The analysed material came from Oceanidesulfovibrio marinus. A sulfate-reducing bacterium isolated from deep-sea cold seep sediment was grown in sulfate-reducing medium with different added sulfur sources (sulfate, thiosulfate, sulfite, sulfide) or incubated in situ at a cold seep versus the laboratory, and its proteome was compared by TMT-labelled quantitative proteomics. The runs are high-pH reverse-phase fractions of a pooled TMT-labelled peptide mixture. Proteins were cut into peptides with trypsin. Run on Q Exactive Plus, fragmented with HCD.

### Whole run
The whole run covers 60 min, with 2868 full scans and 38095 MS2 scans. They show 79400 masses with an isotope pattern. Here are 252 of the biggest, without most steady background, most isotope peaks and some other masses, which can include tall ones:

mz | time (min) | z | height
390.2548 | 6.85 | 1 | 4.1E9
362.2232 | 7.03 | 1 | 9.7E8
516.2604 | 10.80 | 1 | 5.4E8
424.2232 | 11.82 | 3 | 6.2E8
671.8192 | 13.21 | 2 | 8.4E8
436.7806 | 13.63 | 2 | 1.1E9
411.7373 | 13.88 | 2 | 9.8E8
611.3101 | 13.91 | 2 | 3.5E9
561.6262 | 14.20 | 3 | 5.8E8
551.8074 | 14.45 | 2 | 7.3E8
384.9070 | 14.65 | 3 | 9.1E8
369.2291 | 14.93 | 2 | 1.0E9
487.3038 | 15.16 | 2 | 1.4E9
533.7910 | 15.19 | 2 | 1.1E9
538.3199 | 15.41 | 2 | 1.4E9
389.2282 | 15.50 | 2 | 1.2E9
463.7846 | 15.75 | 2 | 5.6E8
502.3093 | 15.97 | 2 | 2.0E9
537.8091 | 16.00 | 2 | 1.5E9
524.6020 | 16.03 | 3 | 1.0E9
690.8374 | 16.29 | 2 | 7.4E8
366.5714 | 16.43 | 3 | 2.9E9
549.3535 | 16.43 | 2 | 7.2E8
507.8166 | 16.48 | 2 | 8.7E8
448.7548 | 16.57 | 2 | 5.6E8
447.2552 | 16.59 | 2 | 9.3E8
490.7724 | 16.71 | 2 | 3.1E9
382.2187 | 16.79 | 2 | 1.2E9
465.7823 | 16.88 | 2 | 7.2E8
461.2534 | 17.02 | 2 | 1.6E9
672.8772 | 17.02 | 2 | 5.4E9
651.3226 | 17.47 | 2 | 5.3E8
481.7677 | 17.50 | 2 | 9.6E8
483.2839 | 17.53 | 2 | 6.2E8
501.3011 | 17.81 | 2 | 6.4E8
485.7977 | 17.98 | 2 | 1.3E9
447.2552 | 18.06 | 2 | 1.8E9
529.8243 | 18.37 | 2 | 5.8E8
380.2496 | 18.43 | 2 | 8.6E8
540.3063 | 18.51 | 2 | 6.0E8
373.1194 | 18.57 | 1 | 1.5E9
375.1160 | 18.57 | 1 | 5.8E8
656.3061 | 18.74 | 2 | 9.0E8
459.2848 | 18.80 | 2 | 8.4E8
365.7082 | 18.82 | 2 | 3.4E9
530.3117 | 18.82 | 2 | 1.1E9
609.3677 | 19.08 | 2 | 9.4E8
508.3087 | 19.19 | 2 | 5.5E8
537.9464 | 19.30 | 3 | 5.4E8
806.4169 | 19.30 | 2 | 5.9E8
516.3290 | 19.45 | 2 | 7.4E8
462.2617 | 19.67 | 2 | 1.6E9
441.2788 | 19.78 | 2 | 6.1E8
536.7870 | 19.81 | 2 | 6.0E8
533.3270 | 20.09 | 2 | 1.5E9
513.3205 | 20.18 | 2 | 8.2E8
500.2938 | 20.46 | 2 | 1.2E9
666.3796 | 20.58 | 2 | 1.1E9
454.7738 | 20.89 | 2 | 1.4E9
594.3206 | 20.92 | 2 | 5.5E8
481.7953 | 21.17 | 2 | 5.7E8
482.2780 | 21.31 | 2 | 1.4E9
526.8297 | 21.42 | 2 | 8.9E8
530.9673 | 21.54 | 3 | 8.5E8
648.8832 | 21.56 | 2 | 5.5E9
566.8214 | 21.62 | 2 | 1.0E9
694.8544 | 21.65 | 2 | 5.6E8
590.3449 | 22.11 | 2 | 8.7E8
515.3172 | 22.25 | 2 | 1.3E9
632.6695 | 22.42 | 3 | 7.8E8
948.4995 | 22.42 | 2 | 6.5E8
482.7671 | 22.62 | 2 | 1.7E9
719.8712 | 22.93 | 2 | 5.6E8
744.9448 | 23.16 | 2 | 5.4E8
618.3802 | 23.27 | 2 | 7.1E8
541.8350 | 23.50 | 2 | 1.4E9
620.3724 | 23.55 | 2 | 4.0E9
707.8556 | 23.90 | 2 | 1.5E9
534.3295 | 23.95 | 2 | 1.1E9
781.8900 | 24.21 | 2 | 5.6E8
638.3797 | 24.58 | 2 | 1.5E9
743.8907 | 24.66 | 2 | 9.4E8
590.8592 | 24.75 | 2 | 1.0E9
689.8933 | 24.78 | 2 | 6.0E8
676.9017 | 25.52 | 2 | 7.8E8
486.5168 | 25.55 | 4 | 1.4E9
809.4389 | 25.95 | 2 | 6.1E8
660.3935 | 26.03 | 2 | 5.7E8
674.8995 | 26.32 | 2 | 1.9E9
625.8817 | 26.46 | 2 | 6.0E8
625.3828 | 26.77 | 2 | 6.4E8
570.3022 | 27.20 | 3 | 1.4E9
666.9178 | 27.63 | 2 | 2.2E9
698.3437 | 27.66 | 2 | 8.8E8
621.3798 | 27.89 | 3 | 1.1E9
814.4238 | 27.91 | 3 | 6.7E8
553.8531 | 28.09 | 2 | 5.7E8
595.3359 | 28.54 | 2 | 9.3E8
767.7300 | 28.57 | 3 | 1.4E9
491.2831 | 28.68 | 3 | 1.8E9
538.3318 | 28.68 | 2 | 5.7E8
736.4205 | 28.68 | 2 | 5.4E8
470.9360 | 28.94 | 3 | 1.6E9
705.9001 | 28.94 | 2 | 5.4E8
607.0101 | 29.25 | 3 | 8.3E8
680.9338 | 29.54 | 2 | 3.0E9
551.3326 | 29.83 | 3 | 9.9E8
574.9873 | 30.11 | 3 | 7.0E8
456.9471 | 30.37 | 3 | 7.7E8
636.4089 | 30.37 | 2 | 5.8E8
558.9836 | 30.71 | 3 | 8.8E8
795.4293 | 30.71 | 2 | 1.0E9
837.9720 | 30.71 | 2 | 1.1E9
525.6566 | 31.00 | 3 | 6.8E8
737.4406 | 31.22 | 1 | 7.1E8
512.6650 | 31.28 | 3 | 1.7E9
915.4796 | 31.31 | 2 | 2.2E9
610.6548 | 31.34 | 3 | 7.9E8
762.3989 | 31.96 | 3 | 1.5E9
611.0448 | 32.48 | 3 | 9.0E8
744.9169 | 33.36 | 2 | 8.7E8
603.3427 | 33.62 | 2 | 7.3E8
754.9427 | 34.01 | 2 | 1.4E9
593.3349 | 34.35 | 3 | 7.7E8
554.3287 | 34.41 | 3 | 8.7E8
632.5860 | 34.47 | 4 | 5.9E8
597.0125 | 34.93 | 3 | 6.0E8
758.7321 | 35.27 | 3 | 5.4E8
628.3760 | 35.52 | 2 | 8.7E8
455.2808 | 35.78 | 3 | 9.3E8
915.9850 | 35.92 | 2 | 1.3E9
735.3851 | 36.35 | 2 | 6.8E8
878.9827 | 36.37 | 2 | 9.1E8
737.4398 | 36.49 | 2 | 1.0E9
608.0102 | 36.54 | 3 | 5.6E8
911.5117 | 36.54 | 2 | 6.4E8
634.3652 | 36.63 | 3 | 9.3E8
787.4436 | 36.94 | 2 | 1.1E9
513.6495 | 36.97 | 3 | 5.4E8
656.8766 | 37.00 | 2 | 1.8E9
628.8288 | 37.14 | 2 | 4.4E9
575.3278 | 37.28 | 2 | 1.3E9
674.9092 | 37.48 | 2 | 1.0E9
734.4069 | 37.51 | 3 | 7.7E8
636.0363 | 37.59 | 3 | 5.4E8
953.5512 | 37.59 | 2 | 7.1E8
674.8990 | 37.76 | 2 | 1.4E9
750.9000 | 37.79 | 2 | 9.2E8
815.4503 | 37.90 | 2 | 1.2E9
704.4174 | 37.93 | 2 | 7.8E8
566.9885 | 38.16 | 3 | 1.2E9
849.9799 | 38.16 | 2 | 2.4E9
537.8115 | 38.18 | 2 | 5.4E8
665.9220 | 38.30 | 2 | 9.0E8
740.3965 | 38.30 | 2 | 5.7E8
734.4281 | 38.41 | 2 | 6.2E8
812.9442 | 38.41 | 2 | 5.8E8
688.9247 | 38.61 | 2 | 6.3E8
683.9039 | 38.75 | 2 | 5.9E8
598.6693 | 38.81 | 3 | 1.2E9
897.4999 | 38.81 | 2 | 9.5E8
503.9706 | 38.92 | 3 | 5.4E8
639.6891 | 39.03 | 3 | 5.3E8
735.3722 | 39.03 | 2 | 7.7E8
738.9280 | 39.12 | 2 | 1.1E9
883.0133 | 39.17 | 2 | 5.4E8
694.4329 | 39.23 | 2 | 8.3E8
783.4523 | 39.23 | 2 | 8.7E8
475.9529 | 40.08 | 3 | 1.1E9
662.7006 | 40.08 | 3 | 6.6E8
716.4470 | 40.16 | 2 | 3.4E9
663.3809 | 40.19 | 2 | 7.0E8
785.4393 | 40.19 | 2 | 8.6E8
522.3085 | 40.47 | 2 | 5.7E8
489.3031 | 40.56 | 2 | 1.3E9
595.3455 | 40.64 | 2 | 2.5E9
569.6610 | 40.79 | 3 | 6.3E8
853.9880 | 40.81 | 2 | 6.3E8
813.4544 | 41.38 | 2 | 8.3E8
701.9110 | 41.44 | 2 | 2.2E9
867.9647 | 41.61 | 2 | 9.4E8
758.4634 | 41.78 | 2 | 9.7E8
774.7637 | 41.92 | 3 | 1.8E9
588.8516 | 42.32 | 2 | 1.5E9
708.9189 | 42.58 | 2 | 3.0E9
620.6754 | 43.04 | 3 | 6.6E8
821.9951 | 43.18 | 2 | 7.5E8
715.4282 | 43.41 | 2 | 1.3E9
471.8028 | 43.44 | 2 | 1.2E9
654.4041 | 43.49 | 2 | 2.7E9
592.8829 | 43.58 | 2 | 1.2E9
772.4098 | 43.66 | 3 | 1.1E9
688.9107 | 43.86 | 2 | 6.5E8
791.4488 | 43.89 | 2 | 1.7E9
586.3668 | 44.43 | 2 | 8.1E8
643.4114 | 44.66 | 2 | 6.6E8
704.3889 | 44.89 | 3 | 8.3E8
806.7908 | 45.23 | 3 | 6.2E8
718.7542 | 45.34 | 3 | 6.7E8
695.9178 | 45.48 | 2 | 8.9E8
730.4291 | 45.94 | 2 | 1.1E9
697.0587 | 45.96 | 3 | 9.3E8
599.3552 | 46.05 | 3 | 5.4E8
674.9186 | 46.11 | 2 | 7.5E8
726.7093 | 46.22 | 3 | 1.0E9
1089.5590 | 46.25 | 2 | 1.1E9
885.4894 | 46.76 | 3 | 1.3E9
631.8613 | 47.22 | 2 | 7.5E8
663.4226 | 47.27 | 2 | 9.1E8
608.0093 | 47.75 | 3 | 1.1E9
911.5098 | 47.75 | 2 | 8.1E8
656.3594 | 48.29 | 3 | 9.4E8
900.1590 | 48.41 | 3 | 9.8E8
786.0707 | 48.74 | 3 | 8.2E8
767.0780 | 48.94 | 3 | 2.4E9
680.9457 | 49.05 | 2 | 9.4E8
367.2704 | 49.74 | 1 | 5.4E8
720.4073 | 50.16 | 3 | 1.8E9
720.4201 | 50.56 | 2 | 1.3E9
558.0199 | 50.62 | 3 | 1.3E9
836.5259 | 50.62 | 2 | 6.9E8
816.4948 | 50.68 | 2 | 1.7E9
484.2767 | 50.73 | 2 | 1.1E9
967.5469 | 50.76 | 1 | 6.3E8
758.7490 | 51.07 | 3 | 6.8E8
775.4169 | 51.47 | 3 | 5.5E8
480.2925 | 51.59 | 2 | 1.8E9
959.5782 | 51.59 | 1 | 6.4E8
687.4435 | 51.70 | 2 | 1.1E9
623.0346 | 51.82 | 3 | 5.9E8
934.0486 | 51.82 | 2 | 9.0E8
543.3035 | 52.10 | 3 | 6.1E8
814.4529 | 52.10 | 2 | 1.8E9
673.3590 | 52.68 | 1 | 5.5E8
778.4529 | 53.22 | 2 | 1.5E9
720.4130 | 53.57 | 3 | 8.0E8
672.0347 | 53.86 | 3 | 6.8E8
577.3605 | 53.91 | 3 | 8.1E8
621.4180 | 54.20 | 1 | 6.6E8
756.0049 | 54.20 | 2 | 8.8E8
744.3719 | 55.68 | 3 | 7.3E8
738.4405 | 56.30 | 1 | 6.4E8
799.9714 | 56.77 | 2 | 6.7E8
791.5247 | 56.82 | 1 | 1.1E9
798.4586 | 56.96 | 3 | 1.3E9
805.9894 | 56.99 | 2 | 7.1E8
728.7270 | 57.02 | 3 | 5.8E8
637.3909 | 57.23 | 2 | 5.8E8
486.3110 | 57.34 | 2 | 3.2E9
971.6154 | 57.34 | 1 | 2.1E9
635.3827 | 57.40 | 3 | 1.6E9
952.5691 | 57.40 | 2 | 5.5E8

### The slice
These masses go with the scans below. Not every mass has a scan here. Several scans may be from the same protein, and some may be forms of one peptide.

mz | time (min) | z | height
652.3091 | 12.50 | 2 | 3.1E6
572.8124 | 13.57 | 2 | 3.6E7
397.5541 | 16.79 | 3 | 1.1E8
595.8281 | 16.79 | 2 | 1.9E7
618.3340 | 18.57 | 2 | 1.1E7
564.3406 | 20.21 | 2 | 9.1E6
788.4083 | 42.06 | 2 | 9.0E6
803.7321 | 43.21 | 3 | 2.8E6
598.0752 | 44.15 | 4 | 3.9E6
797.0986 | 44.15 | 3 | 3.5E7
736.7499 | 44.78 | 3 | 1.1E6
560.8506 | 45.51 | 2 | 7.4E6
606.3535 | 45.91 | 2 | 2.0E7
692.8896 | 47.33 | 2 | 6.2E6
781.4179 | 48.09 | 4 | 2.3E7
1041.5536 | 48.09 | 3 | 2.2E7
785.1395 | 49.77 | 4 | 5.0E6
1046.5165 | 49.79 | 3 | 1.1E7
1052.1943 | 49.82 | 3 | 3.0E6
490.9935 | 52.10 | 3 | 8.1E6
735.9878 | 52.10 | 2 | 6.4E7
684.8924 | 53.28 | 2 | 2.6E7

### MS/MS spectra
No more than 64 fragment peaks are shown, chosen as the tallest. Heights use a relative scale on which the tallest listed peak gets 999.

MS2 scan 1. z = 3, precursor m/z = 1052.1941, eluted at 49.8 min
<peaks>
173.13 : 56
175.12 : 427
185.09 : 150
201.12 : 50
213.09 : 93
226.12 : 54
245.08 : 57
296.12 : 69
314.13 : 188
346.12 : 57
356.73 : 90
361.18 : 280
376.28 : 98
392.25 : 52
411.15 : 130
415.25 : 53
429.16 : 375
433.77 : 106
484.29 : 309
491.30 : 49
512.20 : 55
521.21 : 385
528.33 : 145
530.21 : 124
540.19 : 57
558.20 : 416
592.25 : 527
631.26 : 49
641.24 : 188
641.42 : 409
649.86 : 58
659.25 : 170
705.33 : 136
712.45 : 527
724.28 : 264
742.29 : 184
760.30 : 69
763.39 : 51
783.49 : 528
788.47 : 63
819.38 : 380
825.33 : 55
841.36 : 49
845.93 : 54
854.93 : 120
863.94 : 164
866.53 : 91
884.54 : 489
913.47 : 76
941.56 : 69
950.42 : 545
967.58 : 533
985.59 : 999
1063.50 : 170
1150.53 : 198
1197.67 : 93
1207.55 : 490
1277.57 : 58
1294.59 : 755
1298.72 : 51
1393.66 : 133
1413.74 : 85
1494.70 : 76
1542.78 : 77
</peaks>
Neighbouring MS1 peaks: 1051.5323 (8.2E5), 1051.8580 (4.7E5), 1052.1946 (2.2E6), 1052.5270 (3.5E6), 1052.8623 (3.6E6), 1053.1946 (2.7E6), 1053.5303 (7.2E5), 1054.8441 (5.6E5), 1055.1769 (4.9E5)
Peak identities: 175.12 is y1, 361.18 is y3, 521.21 is y4, 592.25 is y5, 705.33 is y6, 819.38 is y7, 950.42 is y8, 1063.50 is y9, 1150.53 is y10, 1207.55 is y11, 1294.59 is y12, 1393.66 is y13, 1494.70 is y14, 415.25 is b2, 528.33 is b3, 641.42 is b4, 712.45 is b5, 783.49 is b6, 884.54 is b7, 985.59 is b8, 1277.57 is y12-NH3, 866.53 is b7-H2O, 967.58 is b8-H2O, 173.13 is internal TV-CO, 201.12 is internal TV, 245.08 is internal DE, 346.12 is internal TDE
Suggested sequence: [+229.1629]-ANLLAATTP[+15.9949]DTDETTVSGSIMNIAC[+57.0215]GER with an M+1 precursor
ID confidence: probable

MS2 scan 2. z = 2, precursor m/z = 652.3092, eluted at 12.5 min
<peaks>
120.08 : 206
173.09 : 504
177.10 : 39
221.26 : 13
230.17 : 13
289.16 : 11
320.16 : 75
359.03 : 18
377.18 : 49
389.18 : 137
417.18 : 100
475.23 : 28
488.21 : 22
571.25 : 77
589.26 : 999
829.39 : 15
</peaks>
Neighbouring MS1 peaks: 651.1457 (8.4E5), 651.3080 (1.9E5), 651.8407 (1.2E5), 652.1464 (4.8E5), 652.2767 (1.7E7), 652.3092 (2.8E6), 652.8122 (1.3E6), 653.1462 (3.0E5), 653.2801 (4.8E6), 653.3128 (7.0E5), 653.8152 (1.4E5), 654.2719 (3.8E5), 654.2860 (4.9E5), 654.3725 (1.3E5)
Peak identities: 289.16 is y3, 475.23 is y5, 829.39 is b5, 230.17 is cleaved tag
Suggested sequence: [+229.1629]-YYASDGEGGR
ID confidence: uncertain

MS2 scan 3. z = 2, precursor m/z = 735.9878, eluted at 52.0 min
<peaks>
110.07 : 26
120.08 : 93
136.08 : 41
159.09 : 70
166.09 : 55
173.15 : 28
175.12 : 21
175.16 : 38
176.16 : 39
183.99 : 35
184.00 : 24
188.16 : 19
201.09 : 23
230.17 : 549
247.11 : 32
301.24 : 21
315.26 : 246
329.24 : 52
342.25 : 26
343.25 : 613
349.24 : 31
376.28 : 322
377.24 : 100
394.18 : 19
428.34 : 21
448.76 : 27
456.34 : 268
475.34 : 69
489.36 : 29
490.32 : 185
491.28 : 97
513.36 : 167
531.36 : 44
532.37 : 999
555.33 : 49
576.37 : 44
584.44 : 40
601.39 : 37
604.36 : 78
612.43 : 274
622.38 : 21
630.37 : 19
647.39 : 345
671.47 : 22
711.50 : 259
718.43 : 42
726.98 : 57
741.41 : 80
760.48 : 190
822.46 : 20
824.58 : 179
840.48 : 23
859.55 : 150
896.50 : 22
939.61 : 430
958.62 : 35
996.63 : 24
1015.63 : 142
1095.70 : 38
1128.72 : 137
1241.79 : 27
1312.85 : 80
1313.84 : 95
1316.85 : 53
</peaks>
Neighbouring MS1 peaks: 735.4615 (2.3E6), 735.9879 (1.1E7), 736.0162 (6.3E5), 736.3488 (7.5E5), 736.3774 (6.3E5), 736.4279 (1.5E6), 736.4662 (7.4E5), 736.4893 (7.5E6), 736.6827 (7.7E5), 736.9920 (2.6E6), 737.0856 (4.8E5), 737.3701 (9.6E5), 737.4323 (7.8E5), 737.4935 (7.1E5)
Peak identities: 376.28 is y1, 475.34 is y2, 532.37 is y3, 647.39 is y4, 760.48 is y5, 859.55 is y6, 958.62 is y7, 1015.63 is y8, 1128.72 is y9, 343.25 is b1, 456.34 is b2, 513.36 is b3, 612.43 is b4, 711.50 is b5, 824.58 is b6, 939.61 is b7, 996.63 is b8, 1095.70 is b9, 630.37 is y4-NH3, 315.26 is a1, 428.34 is a2, 726.98 is p-H2O++, 230.17 is cleaved tag
Suggested sequence: [+229.1629]-ILGVVLN[+0.9840]GVK[+229.1629]
ID confidence: secure

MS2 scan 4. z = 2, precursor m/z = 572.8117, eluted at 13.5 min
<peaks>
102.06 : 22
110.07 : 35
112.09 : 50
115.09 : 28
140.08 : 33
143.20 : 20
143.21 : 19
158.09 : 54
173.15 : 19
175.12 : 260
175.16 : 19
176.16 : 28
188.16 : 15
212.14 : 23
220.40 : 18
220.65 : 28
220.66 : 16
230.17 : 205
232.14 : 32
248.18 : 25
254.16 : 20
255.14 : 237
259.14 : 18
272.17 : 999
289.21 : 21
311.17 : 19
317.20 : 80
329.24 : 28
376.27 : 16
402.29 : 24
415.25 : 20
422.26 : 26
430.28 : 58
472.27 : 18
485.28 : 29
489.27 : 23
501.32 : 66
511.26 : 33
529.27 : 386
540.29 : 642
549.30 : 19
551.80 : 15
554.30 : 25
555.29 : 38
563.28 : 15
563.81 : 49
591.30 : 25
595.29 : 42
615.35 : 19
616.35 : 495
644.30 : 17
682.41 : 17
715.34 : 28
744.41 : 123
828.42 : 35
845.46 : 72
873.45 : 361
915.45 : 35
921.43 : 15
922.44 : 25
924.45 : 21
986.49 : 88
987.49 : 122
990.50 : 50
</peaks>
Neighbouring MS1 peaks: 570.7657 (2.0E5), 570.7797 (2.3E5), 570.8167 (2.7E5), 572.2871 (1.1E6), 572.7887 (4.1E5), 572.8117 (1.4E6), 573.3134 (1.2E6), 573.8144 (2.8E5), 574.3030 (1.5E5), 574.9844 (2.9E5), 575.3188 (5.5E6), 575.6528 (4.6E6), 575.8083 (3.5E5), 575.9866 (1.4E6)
Peak identities: 175.12 is y1, 272.17 is y2, 529.27 is y4, 644.30 is y5, 715.34 is y6, 828.42 is y7, 317.20 is b1, 430.28 is b2, 501.32 is b3, 616.35 is b4, 744.41 is b5, 873.45 is b6, 158.09 is y1-NH3, 254.16 is y2-H2O, 255.14 is y2-NH3, 511.26 is y4-H2O, 289.21 is a1, 402.29 is a2, 845.46 is a6, 563.81 is p-H2O++, 102.06 is immonium E, 112.09 is immonium R-NH3, 230.17 is cleaved tag
Suggested sequence: [+229.1629]-SLADQEPR
ID confidence: secure

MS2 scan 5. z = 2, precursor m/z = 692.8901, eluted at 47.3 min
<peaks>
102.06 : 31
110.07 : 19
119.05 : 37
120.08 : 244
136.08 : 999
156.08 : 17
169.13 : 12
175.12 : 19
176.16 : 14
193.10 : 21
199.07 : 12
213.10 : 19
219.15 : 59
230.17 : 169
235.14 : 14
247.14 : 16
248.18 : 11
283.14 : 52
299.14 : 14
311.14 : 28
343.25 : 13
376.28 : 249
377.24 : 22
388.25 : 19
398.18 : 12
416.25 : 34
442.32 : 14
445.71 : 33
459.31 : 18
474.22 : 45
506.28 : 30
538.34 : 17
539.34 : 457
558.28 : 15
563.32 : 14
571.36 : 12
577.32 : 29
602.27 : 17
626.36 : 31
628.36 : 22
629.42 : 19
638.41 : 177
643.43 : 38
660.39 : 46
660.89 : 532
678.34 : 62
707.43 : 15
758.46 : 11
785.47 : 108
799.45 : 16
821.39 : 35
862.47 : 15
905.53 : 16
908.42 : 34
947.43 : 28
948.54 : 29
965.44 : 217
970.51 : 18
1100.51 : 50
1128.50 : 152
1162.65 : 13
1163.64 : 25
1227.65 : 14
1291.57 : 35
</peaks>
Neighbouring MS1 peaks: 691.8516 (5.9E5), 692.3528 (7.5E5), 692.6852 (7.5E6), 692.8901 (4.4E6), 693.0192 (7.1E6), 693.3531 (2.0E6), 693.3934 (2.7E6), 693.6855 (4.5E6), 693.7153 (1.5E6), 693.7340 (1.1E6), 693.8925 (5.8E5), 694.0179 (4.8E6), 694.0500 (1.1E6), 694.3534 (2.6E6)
Peak identities: 376.28 is y1, 707.43 is y4, 416.25 is b1, 563.32 is b2, 678.34 is b3, 862.47 is b5, 459.31 is y2-CH4SO, 506.28 is y2-NH3, 643.43 is y4-CH4SO, 758.46 is y5-CH4SO, 905.53 is y6-CH4SO, 388.25 is a1, 660.89 is p-CH4SO++, 120.08 is immonium F, 230.17 is cleaved tag
Suggested sequence: [+229.1629]-WFDALM[+15.9949]K[+229.1629]
ID confidence: probable
Likely co-fragmented peptide: [+229.1629]-FEADESGYYFVYK[+229.1629] (3+), giving 539.34 is y2, 577.32 is b3, 638.41 is y3, 785.47 is y4, 821.39 is b5, 908.42 is b6, 948.54 is y5, 965.44 is b7, 1128.50 is b8, 1291.57 is b9

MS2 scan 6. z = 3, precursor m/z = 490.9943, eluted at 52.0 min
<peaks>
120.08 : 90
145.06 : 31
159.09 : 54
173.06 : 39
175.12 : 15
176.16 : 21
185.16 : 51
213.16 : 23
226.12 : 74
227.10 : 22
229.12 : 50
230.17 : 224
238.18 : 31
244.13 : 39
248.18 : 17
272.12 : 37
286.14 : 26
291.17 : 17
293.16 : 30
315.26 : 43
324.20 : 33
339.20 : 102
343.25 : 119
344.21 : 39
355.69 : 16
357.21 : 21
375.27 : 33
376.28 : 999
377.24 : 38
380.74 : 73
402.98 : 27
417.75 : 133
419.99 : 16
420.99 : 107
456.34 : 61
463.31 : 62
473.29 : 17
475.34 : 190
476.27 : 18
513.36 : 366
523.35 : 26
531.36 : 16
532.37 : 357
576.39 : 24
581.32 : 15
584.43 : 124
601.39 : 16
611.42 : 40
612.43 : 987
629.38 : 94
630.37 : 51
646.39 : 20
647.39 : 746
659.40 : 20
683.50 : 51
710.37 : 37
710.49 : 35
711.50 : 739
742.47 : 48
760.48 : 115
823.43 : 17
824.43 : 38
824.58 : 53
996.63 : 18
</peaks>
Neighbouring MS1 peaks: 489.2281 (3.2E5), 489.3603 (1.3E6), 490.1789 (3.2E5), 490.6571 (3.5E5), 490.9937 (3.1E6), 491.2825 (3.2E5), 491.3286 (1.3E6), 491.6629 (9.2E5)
The same neutral mass as scan 3, at another charge and at about the same time. The peaks in common include scan 3's b5, b6, b8, y1, y2, y3, y4 and y5.
Peak identities: 376.28 is y1, 475.34 is y2, 238.18 is y2++, 532.37 is y3, 647.39 is y4, 324.20 is y4++, 760.48 is y5, 380.74 is y5++, 343.25 is b1, 456.34 is b2, 513.36 is b3, 612.43 is b4, 711.50 is b5, 824.58 is b6, 996.63 is b8, 629.38 is y4-H2O, 630.37 is y4-NH3, 315.26 is a1, 584.43 is a4, 683.50 is a5, 145.06 is internal N[+0.9840]G-CO, 173.06 is internal N[+0.9840]G, 185.16 is internal VL-CO, 213.16 is internal VL, 229.12 is internal LN[+0.9840], 272.12 is internal N[+0.9840]GV, 286.14 is internal LN[+0.9840]G, 230.17 is cleaved tag
Suggested sequence: [+229.1629]-ILGVVLN[+0.9840]GVK[+229.1629]
ID confidence: secure

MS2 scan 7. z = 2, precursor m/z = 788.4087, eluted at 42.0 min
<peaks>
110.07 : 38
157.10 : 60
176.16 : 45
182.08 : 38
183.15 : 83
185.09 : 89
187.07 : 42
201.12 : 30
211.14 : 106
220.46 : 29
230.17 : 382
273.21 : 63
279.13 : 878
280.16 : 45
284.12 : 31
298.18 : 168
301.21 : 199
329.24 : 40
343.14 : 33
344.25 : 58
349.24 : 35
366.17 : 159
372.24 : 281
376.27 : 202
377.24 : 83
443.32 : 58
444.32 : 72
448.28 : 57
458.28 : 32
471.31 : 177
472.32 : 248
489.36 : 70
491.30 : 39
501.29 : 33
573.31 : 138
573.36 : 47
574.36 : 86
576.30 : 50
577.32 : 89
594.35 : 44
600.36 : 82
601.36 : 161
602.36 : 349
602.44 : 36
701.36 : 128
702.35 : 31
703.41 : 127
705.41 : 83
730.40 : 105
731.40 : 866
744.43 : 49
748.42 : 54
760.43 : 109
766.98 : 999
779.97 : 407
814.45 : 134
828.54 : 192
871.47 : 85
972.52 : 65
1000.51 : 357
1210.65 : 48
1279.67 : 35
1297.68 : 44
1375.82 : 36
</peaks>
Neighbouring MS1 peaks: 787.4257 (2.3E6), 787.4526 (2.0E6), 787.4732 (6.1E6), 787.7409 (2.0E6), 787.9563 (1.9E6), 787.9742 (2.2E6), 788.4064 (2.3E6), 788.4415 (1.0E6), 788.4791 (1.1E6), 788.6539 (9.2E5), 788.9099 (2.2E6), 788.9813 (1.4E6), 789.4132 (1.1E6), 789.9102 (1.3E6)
Peak identities: 182.08 is y1, 279.13 is y2, 366.17 is y3, 576.30 is y5, 329.24 is b1, 458.28 is b2, 573.31 is b3, 701.36 is b4, 814.45 is b5, 871.47 is b6, 1000.51 is b7, 1210.65 is b9, 1297.68 is b10, 1279.67 is b10-H2O, 972.52 is a7, 280.16 is internal PLS-H2O, 284.12 is internal GEP, 298.18 is internal PLS, 230.17 is cleaved tag
Suggested sequence: [+229.1629]-VEDQIGEPLSPY
ID confidence: secure

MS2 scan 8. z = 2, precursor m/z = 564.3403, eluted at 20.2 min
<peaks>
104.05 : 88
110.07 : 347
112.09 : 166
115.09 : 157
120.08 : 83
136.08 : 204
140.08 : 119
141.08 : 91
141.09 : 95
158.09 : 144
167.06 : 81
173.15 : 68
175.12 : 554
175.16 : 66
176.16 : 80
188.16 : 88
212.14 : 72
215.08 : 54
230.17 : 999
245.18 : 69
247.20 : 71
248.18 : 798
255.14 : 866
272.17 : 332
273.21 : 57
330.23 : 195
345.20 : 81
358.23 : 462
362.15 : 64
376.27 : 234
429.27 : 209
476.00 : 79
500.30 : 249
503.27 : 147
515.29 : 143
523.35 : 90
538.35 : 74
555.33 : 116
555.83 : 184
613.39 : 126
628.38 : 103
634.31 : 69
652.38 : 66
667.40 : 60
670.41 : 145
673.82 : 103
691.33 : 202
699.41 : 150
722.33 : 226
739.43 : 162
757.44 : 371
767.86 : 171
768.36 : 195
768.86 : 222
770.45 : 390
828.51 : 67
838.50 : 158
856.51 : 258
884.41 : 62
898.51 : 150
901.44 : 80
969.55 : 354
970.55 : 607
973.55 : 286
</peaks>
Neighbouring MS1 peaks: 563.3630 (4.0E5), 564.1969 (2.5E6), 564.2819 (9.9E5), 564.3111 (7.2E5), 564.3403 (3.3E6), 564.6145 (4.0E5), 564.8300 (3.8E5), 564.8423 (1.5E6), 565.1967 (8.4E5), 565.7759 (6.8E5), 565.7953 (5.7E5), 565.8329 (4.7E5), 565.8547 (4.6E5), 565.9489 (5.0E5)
Peak identities: 175.12 is y1, 272.17 is y2, 515.29 is y5, 628.38 is y6, 699.41 is y7, 770.45 is y8, 358.23 is b1, 429.27 is b2, 500.30 is b3, 613.39 is b4, 670.41 is b5, 757.44 is b6, 856.51 is b7, 158.09 is y1-NH3, 255.14 is y2-NH3, 739.43 is b6-H2O, 838.50 is b7-H2O, 330.23 is a1, 828.51 is a7, 555.33 is p-H2O++, 555.83 is p-NH3++, 112.09 is immonium R-NH3, 230.17 is cleaved tag
Suggested sequence: [+229.1629]-QAALGSVPR
ID confidence: secure

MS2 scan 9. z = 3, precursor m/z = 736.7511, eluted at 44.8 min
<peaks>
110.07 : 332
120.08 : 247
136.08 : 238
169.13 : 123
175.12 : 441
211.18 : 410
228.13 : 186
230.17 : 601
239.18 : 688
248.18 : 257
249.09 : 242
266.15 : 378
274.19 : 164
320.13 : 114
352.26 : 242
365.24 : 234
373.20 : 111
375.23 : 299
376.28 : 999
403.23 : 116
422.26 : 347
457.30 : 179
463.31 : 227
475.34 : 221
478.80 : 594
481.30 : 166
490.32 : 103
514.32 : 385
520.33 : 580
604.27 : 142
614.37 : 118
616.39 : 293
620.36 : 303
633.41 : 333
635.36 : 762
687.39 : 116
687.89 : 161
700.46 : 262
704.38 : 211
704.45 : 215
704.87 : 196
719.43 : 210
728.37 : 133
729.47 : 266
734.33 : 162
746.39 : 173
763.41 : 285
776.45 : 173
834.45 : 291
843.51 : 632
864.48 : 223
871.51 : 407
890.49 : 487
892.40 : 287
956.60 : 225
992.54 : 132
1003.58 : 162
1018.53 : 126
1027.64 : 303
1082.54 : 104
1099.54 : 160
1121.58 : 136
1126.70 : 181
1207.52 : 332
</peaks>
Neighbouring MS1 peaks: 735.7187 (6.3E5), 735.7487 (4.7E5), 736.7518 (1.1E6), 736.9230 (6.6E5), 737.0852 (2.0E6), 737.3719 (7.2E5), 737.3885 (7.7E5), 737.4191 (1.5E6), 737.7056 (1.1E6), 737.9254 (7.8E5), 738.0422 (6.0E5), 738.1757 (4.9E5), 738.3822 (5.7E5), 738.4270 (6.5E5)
Peak identities: 376.28 is y1, 463.31 is y2, 520.33 is y3, 635.36 is y4, 763.41 is y5, 834.45 is y6, 1082.54 is y8, 616.39 is b4, 729.47 is b5, 843.51 is b6, 956.60 is b7, 1027.64 is b8, 1126.70 is b9, 746.39 is y5-NH3, 373.20 is y5-H2O++, 1018.53 is y8-CH4SO, 320.13 is internal TM[+15.9949]A, 230.17 is cleaved tag
Suggested sequence: [+229.1629]-TLTAINLAVTM[+15.9949]AQN[+0.9840]GSK[+229.1629]
ID confidence: secure

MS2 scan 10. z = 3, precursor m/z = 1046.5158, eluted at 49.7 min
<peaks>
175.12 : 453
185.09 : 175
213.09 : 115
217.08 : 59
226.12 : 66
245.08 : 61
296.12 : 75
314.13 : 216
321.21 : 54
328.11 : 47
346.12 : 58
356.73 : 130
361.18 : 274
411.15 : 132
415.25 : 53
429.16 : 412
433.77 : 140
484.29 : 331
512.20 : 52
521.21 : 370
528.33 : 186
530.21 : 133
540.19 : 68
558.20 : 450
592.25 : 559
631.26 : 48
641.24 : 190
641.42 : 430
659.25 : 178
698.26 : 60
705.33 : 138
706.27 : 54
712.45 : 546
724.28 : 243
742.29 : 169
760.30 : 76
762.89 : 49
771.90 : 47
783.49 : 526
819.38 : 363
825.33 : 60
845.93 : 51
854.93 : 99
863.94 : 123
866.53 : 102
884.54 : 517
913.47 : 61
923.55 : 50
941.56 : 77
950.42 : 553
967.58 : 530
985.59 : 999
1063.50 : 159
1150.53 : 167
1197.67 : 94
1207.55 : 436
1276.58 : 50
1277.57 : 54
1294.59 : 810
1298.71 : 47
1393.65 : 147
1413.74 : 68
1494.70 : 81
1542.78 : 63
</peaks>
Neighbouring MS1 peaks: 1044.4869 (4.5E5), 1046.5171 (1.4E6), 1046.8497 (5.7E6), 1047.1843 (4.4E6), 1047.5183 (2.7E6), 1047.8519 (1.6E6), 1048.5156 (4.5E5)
Peak identities: 175.12 is y1, 361.18 is y3, 521.21 is y4, 592.25 is y5, 705.33 is y6, 819.38 is y7, 950.42 is y8, 1063.50 is y9, 1150.53 is y10, 1207.55 is y11, 1294.59 is y12, 1393.65 is y13, 1494.70 is y14, 415.25 is b2, 528.33 is b3, 641.42 is b4, 712.45 is b5, 783.49 is b6, 884.54 is b7, 985.59 is b8, 1197.67 is b10, 1298.71 is b11, 1413.74 is b12, 1542.78 is b13, 1276.58 is y12-H2O, 1277.57 is y12-NH3, 866.53 is b7-H2O, 967.58 is b8-H2O, 185.09 is internal PD-CO, 213.09 is internal PD, 217.08 is internal DT, 245.08 is internal DE, 296.12 is internal TPD-H2O, 314.13 is internal TPD, 328.11 is internal TDE-H2O, 346.12 is internal TDE, 429.16 is internal PDTD, 558.20 is internal PDTDE, 659.25 is internal PDTDET
Suggested sequence: [+229.1629]-ANLLAATTPDTDETTVSGSIMNIAC[+57.0215]GER
ID confidence: secure

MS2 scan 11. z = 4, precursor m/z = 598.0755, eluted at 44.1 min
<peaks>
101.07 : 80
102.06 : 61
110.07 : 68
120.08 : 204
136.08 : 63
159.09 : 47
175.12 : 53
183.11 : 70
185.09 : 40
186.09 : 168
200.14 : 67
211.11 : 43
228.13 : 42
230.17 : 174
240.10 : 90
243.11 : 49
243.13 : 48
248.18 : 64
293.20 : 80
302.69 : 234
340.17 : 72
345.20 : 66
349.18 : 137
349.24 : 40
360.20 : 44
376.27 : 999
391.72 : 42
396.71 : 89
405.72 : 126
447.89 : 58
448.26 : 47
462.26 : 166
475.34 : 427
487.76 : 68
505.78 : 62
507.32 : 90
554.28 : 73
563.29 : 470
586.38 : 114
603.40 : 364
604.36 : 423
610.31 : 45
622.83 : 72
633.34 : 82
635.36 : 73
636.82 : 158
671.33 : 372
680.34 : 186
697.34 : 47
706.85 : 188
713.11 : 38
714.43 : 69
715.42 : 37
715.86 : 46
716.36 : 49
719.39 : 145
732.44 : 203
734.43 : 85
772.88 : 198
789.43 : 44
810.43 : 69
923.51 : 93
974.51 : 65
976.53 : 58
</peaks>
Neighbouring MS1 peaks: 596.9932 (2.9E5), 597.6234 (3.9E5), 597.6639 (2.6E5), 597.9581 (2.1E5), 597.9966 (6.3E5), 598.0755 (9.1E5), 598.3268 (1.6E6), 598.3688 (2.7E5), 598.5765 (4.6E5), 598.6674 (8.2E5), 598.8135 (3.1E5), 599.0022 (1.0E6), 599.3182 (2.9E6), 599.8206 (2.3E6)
Peak identities: 376.27 is y1, 475.34 is y2, 603.40 is y3, 732.44 is y4, 345.20 is b1, 610.31 is b3, 697.34 is b4, 349.18 is b4++, 810.43 is b5, 405.72 is b5++, 923.51 is b6, 462.26 is b6++, 505.78 is b7++, 563.29 is b8++, 636.82 is b9++, 680.34 is b10++, 715.86 is b11++, 772.88 is b12++, 586.38 is y3-NH3, 714.43 is y4-H2O, 715.42 is y4-NH3, 340.17 is b4-H2O++, 396.71 is b5-H2O++, 554.28 is b8-H2O++, 671.33 is b10-H2O++, 706.85 is b11-H2O++, 186.09 is internal AN, 200.14 is internal NI-CO, 228.13 is internal NI, 243.13 is internal IE, 101.07 is immonium Q, 102.06 is immonium E, 110.07 is immonium H, 120.08 is immonium F, 230.17 is cleaved tag, 716.36 is b11++ isotope
Suggested sequence: [+229.1629]-DQHSIISDFSANIEQVK[+229.1629]
ID confidence: secure

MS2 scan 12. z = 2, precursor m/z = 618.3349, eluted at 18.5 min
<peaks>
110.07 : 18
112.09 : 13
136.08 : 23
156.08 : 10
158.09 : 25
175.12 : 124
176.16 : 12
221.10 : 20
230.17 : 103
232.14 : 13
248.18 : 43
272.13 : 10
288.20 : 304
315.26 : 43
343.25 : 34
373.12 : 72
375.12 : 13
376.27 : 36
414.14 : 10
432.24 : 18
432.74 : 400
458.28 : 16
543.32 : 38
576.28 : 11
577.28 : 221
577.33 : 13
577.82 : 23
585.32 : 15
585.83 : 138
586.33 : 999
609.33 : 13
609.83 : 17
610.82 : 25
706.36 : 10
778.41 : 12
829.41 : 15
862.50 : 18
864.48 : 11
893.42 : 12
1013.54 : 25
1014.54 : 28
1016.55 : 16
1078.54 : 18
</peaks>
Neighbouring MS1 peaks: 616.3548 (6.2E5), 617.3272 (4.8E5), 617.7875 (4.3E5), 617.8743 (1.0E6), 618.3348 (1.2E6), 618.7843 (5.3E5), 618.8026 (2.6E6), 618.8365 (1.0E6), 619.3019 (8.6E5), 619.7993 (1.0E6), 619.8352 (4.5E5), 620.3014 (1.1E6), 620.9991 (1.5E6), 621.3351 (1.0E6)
Peak identities: 175.12 is y1, 893.42 is y7, 343.25 is b1, 706.36 is b4, 158.09 is y1-NH3, 272.13 is y2-NH3, 829.41 is y7-CH4SO, 315.26 is a1, 586.33 is p-CH4SO++, 609.33 is p-H2O++, 609.83 is p-NH3++, 112.09 is immonium R-NH3, 230.17 is cleaved tag
Suggested sequence: [+229.1629]-IM[+15.9949]ESLQNR
ID confidence: uncertain

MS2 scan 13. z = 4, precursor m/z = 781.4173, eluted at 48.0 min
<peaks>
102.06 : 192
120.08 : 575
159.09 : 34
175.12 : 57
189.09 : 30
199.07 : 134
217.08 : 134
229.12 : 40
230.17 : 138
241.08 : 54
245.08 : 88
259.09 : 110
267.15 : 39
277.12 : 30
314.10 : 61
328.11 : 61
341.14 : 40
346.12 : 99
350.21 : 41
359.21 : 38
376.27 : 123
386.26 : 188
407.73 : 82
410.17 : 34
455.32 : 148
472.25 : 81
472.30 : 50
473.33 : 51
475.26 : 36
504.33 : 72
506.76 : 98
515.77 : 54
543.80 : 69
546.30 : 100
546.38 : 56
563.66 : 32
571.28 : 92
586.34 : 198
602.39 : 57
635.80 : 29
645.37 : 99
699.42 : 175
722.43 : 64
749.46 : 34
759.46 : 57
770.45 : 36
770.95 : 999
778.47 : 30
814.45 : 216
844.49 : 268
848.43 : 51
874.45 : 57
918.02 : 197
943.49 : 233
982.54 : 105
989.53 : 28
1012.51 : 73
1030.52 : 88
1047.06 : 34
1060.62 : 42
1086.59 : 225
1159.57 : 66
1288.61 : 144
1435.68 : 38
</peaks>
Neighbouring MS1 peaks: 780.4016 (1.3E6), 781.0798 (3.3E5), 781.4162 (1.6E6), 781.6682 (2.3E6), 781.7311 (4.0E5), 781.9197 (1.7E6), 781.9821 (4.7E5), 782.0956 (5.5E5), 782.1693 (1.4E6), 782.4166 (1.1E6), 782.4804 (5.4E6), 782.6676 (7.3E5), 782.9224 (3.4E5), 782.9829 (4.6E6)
Peak identities: 175.12 is y1, 475.26 is y4, 546.30 is y5, 645.37 is y6, 989.53 is y10, 1086.59 is y11, 543.80 is y11++, 722.43 is y12++, 770.95 is y13++, 844.49 is y14++, 918.02 is y15++, 982.54 is y16++, 1047.06 is y17++, 359.21 is b1, 472.30 is b2, 586.34 is b3, 699.42 is b4, 814.45 is b5, 943.49 is b6, 1030.52 is b7, 1159.57 is b8, 1288.61 is b9, 1435.68 is b10, 1012.51 is b7-H2O, 189.09 is internal ES-CO, 199.07 is internal ES-H2O, 217.08 is internal ES, 229.12 is internal LD, 241.08 is internal EE-H2O, 245.08 is internal DE, 259.09 is internal EE, 277.12 is internal EF, 328.11 is internal ESE-H2O, 346.12 is internal ESE, 455.32 is internal PK[+229.1629], 602.39 is internal FPK[+229.1629], 749.46 is internal FFPK[+229.1629], 102.06 is immonium E, 120.08 is immonium F, 230.17 is cleaved tag
Suggested sequence: [+229.1629]-ELNLDESEEFFPK[+229.1629]PGSSLVAQTAR
ID confidence: secure

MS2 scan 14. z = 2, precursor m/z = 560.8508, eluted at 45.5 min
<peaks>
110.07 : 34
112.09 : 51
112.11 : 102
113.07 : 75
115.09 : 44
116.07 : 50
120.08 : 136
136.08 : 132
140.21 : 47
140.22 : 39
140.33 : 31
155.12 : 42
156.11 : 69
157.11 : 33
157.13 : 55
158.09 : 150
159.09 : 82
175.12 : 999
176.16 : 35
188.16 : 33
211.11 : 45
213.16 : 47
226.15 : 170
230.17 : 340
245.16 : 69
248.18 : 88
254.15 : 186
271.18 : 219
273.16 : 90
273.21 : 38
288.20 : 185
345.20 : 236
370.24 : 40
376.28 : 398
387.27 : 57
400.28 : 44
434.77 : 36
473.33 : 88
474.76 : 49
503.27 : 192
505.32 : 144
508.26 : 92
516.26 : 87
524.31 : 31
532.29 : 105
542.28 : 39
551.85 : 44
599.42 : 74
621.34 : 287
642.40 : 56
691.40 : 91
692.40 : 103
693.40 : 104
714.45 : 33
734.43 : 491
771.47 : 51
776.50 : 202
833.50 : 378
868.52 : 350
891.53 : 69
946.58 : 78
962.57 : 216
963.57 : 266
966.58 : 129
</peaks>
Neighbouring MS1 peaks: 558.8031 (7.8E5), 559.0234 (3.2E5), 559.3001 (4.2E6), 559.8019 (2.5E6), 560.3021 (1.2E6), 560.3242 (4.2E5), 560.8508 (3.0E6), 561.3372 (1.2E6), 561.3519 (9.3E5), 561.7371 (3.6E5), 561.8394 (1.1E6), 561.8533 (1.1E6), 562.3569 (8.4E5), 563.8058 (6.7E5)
Peak identities: 175.12 is y1, 288.20 is y2, 387.27 is y3, 776.50 is y6, 345.20 is b1, 508.26 is b2, 621.34 is b3, 734.43 is b4, 833.50 is b5, 946.58 is b6, 157.11 is y1-H2O, 158.09 is y1-NH3, 271.18 is y2-NH3, 370.24 is y3-NH3, 551.85 is p-H2O++, 213.16 is internal LV, 112.09 is immonium R-NH3, 136.08 is immonium Y, 230.17 is cleaved tag
Suggested sequence: [+229.1629]-DYLLVLR
ID confidence: secure

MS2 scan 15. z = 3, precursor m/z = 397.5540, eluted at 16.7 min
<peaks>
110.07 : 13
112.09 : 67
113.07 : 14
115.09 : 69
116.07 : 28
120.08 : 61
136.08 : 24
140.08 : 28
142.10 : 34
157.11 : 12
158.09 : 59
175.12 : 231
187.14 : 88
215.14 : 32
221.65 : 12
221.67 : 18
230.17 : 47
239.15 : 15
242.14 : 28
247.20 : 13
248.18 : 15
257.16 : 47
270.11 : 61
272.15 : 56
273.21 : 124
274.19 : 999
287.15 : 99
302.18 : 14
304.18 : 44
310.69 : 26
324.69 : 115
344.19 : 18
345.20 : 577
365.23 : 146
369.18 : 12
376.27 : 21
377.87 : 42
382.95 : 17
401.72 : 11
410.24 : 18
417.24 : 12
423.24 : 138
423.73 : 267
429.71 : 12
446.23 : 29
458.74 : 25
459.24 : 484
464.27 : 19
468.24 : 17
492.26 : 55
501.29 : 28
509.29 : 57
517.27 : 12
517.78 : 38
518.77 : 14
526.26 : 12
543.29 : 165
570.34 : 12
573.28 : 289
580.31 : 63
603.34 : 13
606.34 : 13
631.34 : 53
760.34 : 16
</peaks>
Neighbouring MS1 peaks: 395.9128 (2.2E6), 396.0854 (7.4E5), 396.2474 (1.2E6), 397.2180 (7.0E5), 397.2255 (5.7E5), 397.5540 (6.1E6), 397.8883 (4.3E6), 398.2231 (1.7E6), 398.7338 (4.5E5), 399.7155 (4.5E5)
Peak identities: 175.12 is y1, 274.19 is y2, 446.23 is y4, 543.29 is y5, 272.15 is y5++, 423.73 is y7++, 345.20 is b1, 492.26 is b2, 324.69 is b3++, 401.72 is b5++, 459.24 is b6++, 157.11 is y1-H2O, 158.09 is y1-NH3, 257.16 is y2-NH3, 526.26 is y5-NH3, 631.34 is b3-NH3, 464.27 is a2, 270.11 is internal PGD, 304.18 is internal FR, 369.18 is internal PGDV, 112.09 is immonium R-NH3, 120.08 is immonium F, 230.17 is cleaved tag
Suggested sequence: [+229.1629]-DFRPGDVR
ID confidence: secure

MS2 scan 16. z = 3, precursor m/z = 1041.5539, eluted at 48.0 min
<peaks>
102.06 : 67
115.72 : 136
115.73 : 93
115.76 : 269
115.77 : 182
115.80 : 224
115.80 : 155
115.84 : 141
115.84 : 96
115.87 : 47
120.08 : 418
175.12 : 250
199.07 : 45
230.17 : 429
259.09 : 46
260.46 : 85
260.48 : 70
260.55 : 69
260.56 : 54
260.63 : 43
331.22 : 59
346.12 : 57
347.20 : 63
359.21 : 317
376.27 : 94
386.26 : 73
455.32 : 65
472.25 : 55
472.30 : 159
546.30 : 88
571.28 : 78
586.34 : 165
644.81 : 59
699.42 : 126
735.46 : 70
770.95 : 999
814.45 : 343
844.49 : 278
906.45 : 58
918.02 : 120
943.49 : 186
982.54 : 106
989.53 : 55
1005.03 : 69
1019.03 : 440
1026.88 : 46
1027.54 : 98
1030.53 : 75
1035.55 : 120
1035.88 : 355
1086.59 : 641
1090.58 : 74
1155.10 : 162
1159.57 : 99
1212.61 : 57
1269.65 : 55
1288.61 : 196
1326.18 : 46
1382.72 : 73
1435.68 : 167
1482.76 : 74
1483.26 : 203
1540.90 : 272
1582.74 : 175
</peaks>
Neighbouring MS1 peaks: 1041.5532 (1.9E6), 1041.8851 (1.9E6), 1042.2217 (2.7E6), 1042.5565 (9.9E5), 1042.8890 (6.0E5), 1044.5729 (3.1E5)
The same neutral mass as scan 13, in a different charge state and at about the same time. Shared peaks include scan 13's y1, y5, y10, y11, y13++, y14++, y15++ and y16++.
Peak identities: 175.12 is y1, 347.20 is y3, 546.30 is y5, 989.53 is y10, 1086.59 is y11, 1540.90 is y13, 770.95 is y13++, 844.49 is y14++, 918.02 is y15++, 982.54 is y16++, 1090.58 is y18++, 1155.10 is y19++, 1212.61 is y20++, 1326.18 is y22++, 1382.72 is y23++, 359.21 is b1, 472.30 is b2, 586.34 is b3, 699.42 is b4, 814.45 is b5, 943.49 is b6, 1030.53 is b7, 1159.57 is b8, 1288.61 is b9, 1435.68 is b10, 1582.74 is b11, 1019.03 is b13++, 331.22 is a1, 1035.55 is p-H2O+++, 1035.88 is p-NH3+++, 259.09 is internal EE, 346.12 is internal ESE, 455.32 is internal PK[+229.1629], 102.06 is immonium E, 120.08 is immonium F, 230.17 is cleaved tag
Suggested sequence: [+229.1629]-ELNLDESEEFFPK[+229.1629]PGSSLVAQTAR
ID confidence: secure

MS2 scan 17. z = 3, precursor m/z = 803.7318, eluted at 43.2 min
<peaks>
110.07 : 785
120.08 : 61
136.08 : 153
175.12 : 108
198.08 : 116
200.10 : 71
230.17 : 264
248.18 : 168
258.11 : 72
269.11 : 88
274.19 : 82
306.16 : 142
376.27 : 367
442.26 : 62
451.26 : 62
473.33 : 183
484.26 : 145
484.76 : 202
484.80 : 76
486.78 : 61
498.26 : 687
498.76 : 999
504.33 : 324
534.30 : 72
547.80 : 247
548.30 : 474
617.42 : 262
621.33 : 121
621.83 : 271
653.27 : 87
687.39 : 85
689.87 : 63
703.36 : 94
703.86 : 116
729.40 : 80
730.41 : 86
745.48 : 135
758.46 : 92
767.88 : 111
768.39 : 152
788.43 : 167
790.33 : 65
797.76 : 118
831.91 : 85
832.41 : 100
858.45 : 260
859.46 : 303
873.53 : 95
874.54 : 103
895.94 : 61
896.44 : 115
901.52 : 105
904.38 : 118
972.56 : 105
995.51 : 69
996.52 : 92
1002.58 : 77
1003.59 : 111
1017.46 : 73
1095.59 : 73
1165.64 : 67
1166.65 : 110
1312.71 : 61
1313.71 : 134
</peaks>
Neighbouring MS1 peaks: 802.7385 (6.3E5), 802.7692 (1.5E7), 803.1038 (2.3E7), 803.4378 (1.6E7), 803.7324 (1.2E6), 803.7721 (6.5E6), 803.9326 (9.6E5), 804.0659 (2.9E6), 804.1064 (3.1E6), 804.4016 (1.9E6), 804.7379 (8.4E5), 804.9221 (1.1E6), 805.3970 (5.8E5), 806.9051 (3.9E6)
Peak identities: 175.12 is y1, 306.16 is y2, 653.27 is y5, 790.33 is y6, 904.38 is y7, 1017.46 is y8, 687.39 is b4, 788.43 is b5, 901.52 is b6, 972.56 is b7, 110.07 is immonium H, 136.08 is immonium Y, 230.17 is cleaved tag
Suggested sequence: [+229.1629]-QITDTIAQEYINHSMEMR
ID confidence: secure

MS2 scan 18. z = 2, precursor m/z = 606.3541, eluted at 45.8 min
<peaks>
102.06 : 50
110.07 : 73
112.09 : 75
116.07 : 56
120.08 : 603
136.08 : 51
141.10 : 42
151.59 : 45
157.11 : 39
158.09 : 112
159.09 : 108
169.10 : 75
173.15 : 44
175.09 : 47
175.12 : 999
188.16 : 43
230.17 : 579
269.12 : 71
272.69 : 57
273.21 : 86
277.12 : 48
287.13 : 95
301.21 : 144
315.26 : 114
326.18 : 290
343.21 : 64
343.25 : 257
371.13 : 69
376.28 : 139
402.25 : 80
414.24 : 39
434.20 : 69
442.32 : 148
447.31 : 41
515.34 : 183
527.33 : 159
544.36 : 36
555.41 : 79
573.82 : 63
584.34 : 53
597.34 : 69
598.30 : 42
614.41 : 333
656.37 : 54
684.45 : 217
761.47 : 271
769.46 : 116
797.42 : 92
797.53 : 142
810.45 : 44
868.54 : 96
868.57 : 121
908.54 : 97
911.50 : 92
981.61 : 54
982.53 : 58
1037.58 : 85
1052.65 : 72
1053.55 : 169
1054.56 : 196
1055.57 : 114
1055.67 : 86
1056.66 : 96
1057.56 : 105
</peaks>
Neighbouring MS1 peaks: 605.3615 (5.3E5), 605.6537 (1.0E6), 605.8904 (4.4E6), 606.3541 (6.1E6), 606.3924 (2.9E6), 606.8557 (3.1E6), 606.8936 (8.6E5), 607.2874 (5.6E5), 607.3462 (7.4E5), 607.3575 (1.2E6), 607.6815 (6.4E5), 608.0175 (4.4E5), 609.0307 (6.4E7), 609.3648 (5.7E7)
Peak identities: 175.12 is y1, 598.30 is y4, 810.45 is y6, 911.50 is y7, 301.21 is b1, 402.25 is b2, 515.34 is b3, 614.41 is b4, 761.47 is b5, 908.54 is b6, 1037.58 is b7, 157.11 is y1-H2O, 158.09 is y1-NH3, 287.13 is y2-NH3, 434.20 is y3-NH3, 273.21 is a1, 597.34 is p-H2O++, 277.12 is internal FE, 102.06 is immonium E, 112.09 is immonium R-NH3, 120.08 is immonium F, 230.17 is cleaved tag
Suggested sequence: [+229.1629]-ATLVFFER
ID confidence: secure

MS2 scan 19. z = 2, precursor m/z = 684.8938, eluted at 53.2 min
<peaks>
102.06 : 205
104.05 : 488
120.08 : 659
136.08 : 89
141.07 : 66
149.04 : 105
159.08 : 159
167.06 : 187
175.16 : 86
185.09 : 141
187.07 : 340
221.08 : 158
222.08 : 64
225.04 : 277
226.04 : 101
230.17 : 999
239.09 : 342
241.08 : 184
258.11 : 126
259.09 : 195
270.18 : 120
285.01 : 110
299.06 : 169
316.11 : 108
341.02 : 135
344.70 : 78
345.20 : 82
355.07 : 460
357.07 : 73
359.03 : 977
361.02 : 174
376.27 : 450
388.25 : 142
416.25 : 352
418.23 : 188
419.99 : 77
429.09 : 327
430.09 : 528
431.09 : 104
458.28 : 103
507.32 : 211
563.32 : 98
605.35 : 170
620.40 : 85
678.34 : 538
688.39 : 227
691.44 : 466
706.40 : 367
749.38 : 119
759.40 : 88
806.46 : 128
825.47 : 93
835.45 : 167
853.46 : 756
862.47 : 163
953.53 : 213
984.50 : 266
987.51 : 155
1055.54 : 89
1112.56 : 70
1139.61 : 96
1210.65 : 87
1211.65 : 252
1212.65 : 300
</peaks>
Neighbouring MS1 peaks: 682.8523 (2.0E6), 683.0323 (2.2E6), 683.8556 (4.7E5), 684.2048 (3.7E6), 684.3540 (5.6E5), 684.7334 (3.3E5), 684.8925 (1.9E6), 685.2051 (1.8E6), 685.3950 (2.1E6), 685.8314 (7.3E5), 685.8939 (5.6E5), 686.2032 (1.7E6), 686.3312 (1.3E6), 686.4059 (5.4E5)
Relative to scan 5, the neutral mass is about 15.99 Da lighter. Shared peaks include that scan's b1, b2, b3, b5 and y1. Shifted by that mass: scan 5's y4 to 691.44.
Peak identities: 376.27 is y1, 507.32 is y2, 620.40 is y3, 691.44 is y4, 806.46 is y5, 953.53 is y6, 416.25 is b1, 563.32 is b2, 678.34 is b3, 749.38 is b4, 862.47 is b5, 388.25 is a1, 104.05 is immonium M, 120.08 is immonium F, 230.17 is cleaved tag
Suggested sequence: [+229.1629]-WFDALMK[+229.1629]
ID confidence: secure

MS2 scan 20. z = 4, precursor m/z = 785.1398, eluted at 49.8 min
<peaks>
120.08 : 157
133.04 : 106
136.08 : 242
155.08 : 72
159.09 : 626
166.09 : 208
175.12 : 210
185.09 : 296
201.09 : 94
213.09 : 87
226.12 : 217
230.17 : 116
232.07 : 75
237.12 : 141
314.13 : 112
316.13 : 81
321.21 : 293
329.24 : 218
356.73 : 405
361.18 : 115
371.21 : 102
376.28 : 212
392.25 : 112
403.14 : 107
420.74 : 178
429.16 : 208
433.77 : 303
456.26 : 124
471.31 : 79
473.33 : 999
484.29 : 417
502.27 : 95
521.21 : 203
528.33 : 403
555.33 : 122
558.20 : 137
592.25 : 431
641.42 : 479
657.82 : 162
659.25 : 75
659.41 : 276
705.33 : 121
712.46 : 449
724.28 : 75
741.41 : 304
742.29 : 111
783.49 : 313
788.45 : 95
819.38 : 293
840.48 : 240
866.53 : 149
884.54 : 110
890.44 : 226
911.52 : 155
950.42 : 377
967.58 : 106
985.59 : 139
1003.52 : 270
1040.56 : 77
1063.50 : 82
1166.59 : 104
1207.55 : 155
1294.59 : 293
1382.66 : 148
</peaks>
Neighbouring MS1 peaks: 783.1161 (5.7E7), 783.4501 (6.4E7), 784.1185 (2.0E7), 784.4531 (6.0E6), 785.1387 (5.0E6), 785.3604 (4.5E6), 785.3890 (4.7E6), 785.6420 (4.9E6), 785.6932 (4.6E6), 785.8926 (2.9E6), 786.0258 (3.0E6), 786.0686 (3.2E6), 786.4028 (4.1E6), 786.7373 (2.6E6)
Same neutral mass as scan 10, at another charge and at about the same time. Recurring here: that scan's y4, y5, y6, y7, y8, y9, y11 and y12.
Peak identities: 175.12 is y1, 361.18 is y3, 521.21 is y4, 592.25 is y5, 705.33 is y6, 819.38 is y7, 950.42 is y8, 1063.50 is y9, 1207.55 is y11, 1294.59 is y12, 528.33 is b3, 641.42 is b4, 712.46 is b5, 783.49 is b6, 884.54 is b7, 985.59 is b8, 866.53 is b7-H2O, 967.58 is b8-H2O, 314.13 is internal TPD, 429.16 is internal PDTD, 558.20 is internal PDTDE, 659.25 is internal PDTDET, 133.04 is immonium C(cam), 230.17 is cleaved tag
Suggested sequence: [+229.1629]-ANLLAATTPDTDETTVSGSIMNIAC[+57.0215]GER
ID confidence: secure

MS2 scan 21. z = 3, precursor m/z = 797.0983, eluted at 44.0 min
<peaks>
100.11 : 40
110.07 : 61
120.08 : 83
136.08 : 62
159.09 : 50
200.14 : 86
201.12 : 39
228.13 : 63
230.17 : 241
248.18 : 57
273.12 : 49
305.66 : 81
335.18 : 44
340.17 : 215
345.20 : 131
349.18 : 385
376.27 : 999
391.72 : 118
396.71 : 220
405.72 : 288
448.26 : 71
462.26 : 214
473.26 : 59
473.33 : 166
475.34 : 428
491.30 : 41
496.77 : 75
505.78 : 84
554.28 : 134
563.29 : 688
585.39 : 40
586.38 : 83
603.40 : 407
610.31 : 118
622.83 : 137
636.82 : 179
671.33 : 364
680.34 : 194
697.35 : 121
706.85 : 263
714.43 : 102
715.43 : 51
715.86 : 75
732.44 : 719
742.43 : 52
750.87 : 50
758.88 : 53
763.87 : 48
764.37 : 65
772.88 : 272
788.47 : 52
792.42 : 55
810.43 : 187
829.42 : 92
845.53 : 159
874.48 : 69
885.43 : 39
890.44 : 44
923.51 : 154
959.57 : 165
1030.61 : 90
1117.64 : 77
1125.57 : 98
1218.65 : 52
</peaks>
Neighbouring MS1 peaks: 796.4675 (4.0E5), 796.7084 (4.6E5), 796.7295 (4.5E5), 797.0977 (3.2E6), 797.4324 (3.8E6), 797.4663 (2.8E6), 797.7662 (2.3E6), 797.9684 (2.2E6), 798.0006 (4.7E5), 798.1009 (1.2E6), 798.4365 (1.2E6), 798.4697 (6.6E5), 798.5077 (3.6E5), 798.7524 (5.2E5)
Same neutral mass as scan 11, in a different charge state and at about the same time. Shared peaks include scan 11's b9++, b10++, b11++, b12++, y1, y2, y3 and y4.
Peak identities: 376.27 is y1, 475.34 is y2, 603.40 is y3, 732.44 is y4, 845.53 is y5, 959.57 is y6, 1030.61 is y7, 1117.64 is y8, 345.20 is b1, 473.26 is b2, 610.31 is b3, 305.66 is b3++, 697.35 is b4, 349.18 is b4++, 810.43 is b5, 405.72 is b5++, 923.51 is b6, 462.26 is b6++, 505.78 is b7++, 1125.57 is b8, 563.29 is b8++, 636.82 is b9++, 680.34 is b10++, 715.86 is b11++, 772.88 is b12++, 829.42 is b13++, 585.39 is y3-H2O, 586.38 is y3-NH3, 714.43 is y4-H2O, 340.17 is b4-H2O++, 792.42 is b5-H2O, 396.71 is b5-H2O++, 496.77 is b7-H2O++, 554.28 is b8-H2O++, 671.33 is b10-H2O++, 706.85 is b11-H2O++, 763.87 is b12-H2O++, 764.37 is b12-NH3++, 885.43 is b14-NH3++, 200.14 is internal NI-CO, 201.12 is internal SI, 228.13 is internal NI, 273.12 is internal SAN, 110.07 is immonium H, 120.08 is immonium F, 230.17 is cleaved tag
Suggested sequence: [+229.1629]-DQHSIISDFSANIEQVK[+229.1629]
ID confidence: secure

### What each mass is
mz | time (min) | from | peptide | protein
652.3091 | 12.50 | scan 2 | [+229.1629]-YYASDGEGGR (uncertain) | Polysaccharide biosynthesis tyrosine autokinase (A0ABX6NK86), if the peptide is right
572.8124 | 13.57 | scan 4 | [+229.1629]-SLADQEPR | Polysaccharide biosynthesis tyrosine autokinase (A0ABX6NK86)
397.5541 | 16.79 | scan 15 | [+229.1629]-DFRPGDVR | SDR family oxidoreductase (A0ABX6NAR6)
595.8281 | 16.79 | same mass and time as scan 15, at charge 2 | [+229.1629]-DFRPGDVR | SDR family oxidoreductase (A0ABX6NAR6)
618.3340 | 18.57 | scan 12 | [+229.1629]-IM[+15.9949]ESLQNR (only a guess) | Polysaccharide biosynthesis tyrosine autokinase (A0ABX6NK86), if the peptide is right
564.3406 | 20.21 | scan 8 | [+229.1629]-QAALGSVPR | SDR family oxidoreductase (A0ABX6NAR6)
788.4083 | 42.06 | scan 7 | [+229.1629]-VEDQIGEPLSPY | SDR family oxidoreductase (A0ABX6NAR6)
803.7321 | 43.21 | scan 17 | [+229.1629]-QITDTIAQEYINHSMEMR | Polysaccharide biosynthesis tyrosine autokinase (A0ABX6NK86)
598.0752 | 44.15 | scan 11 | [+229.1629]-DQHSIISDFSANIEQVK[+229.1629] | Polysaccharide biosynthesis tyrosine autokinase (A0ABX6NK86)
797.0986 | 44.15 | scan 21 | [+229.1629]-DQHSIISDFSANIEQVK[+229.1629] | Polysaccharide biosynthesis tyrosine autokinase (A0ABX6NK86)
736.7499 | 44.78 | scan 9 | [+229.1629]-TLTAINLAVTM[+15.9949]AQN[+0.9840]GSK[+229.1629] | Polysaccharide biosynthesis tyrosine autokinase (A0ABX6NK86)
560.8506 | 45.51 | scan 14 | [+229.1629]-DYLLVLR | Polysaccharide biosynthesis tyrosine autokinase (A0ABX6NK86)
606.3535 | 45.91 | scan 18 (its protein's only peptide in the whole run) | [+229.1629]-ATLVFFER | rsmI (rests on one peptide)
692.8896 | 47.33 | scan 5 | [+229.1629]-WFDALM[+15.9949]K[+229.1629] | SDR family oxidoreductase (A0ABX6NAR6)
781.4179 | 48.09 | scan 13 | [+229.1629]-ELNLDESEEFFPK[+229.1629]PGSSLVAQTAR | Polysaccharide biosynthesis tyrosine autokinase (A0ABX6NK86)
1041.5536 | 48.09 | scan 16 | [+229.1629]-ELNLDESEEFFPK[+229.1629]PGSSLVAQTAR | Polysaccharide biosynthesis tyrosine autokinase (A0ABX6NK86)
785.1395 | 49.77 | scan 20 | [+229.1629]-ANLLAATTPDTDETTVSGSIMNIAC[+57.0215]GER | SDR family oxidoreductase (A0ABX6NAR6)
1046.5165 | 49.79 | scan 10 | [+229.1629]-ANLLAATTPDTDETTVSGSIMNIAC[+57.0215]GER | SDR family oxidoreductase (A0ABX6NAR6)
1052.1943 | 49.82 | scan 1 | [+229.1629]-ANLLAATTP[+15.9949]DTDETTVSGSIMNIAC[+57.0215]GER with an M+1 precursor | SDR family oxidoreductase (A0ABX6NAR6)
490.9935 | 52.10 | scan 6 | [+229.1629]-ILGVVLN[+0.9840]GVK[+229.1629] | Polysaccharide biosynthesis tyrosine autokinase (A0ABX6NK86)
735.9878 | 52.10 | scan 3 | [+229.1629]-ILGVVLN[+0.9840]GVK[+229.1629] | Polysaccharide biosynthesis tyrosine autokinase (A0ABX6NK86)
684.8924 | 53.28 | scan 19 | [+229.1629]-WFDALMK[+229.1629] | SDR family oxidoreductase (A0ABX6NAR6)

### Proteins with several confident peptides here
- Scans 1, 5, 7, 8, 10, 15, 19 and 20: 5 peptides of SDR family oxidoreductase (E8L03_01530, A0ABX6NAR6). These scans cover residues 105-113, 162-173, 221-227, 252-279 and 309-316 of its 353 residues.
- Scans 3, 4, 6, 9, 11, 13, 14, 16, 17 and 21: 7 peptides of Polysaccharide biosynthesis tyrosine autokinase (E8L03_20185, A0ABX6NK86). These scans cover residues 12-18, 97-120, 190-207, 241-257, 532-539, 553-569 and 703-712 of its 750 residues. Scans 2 and 12 may belong here too.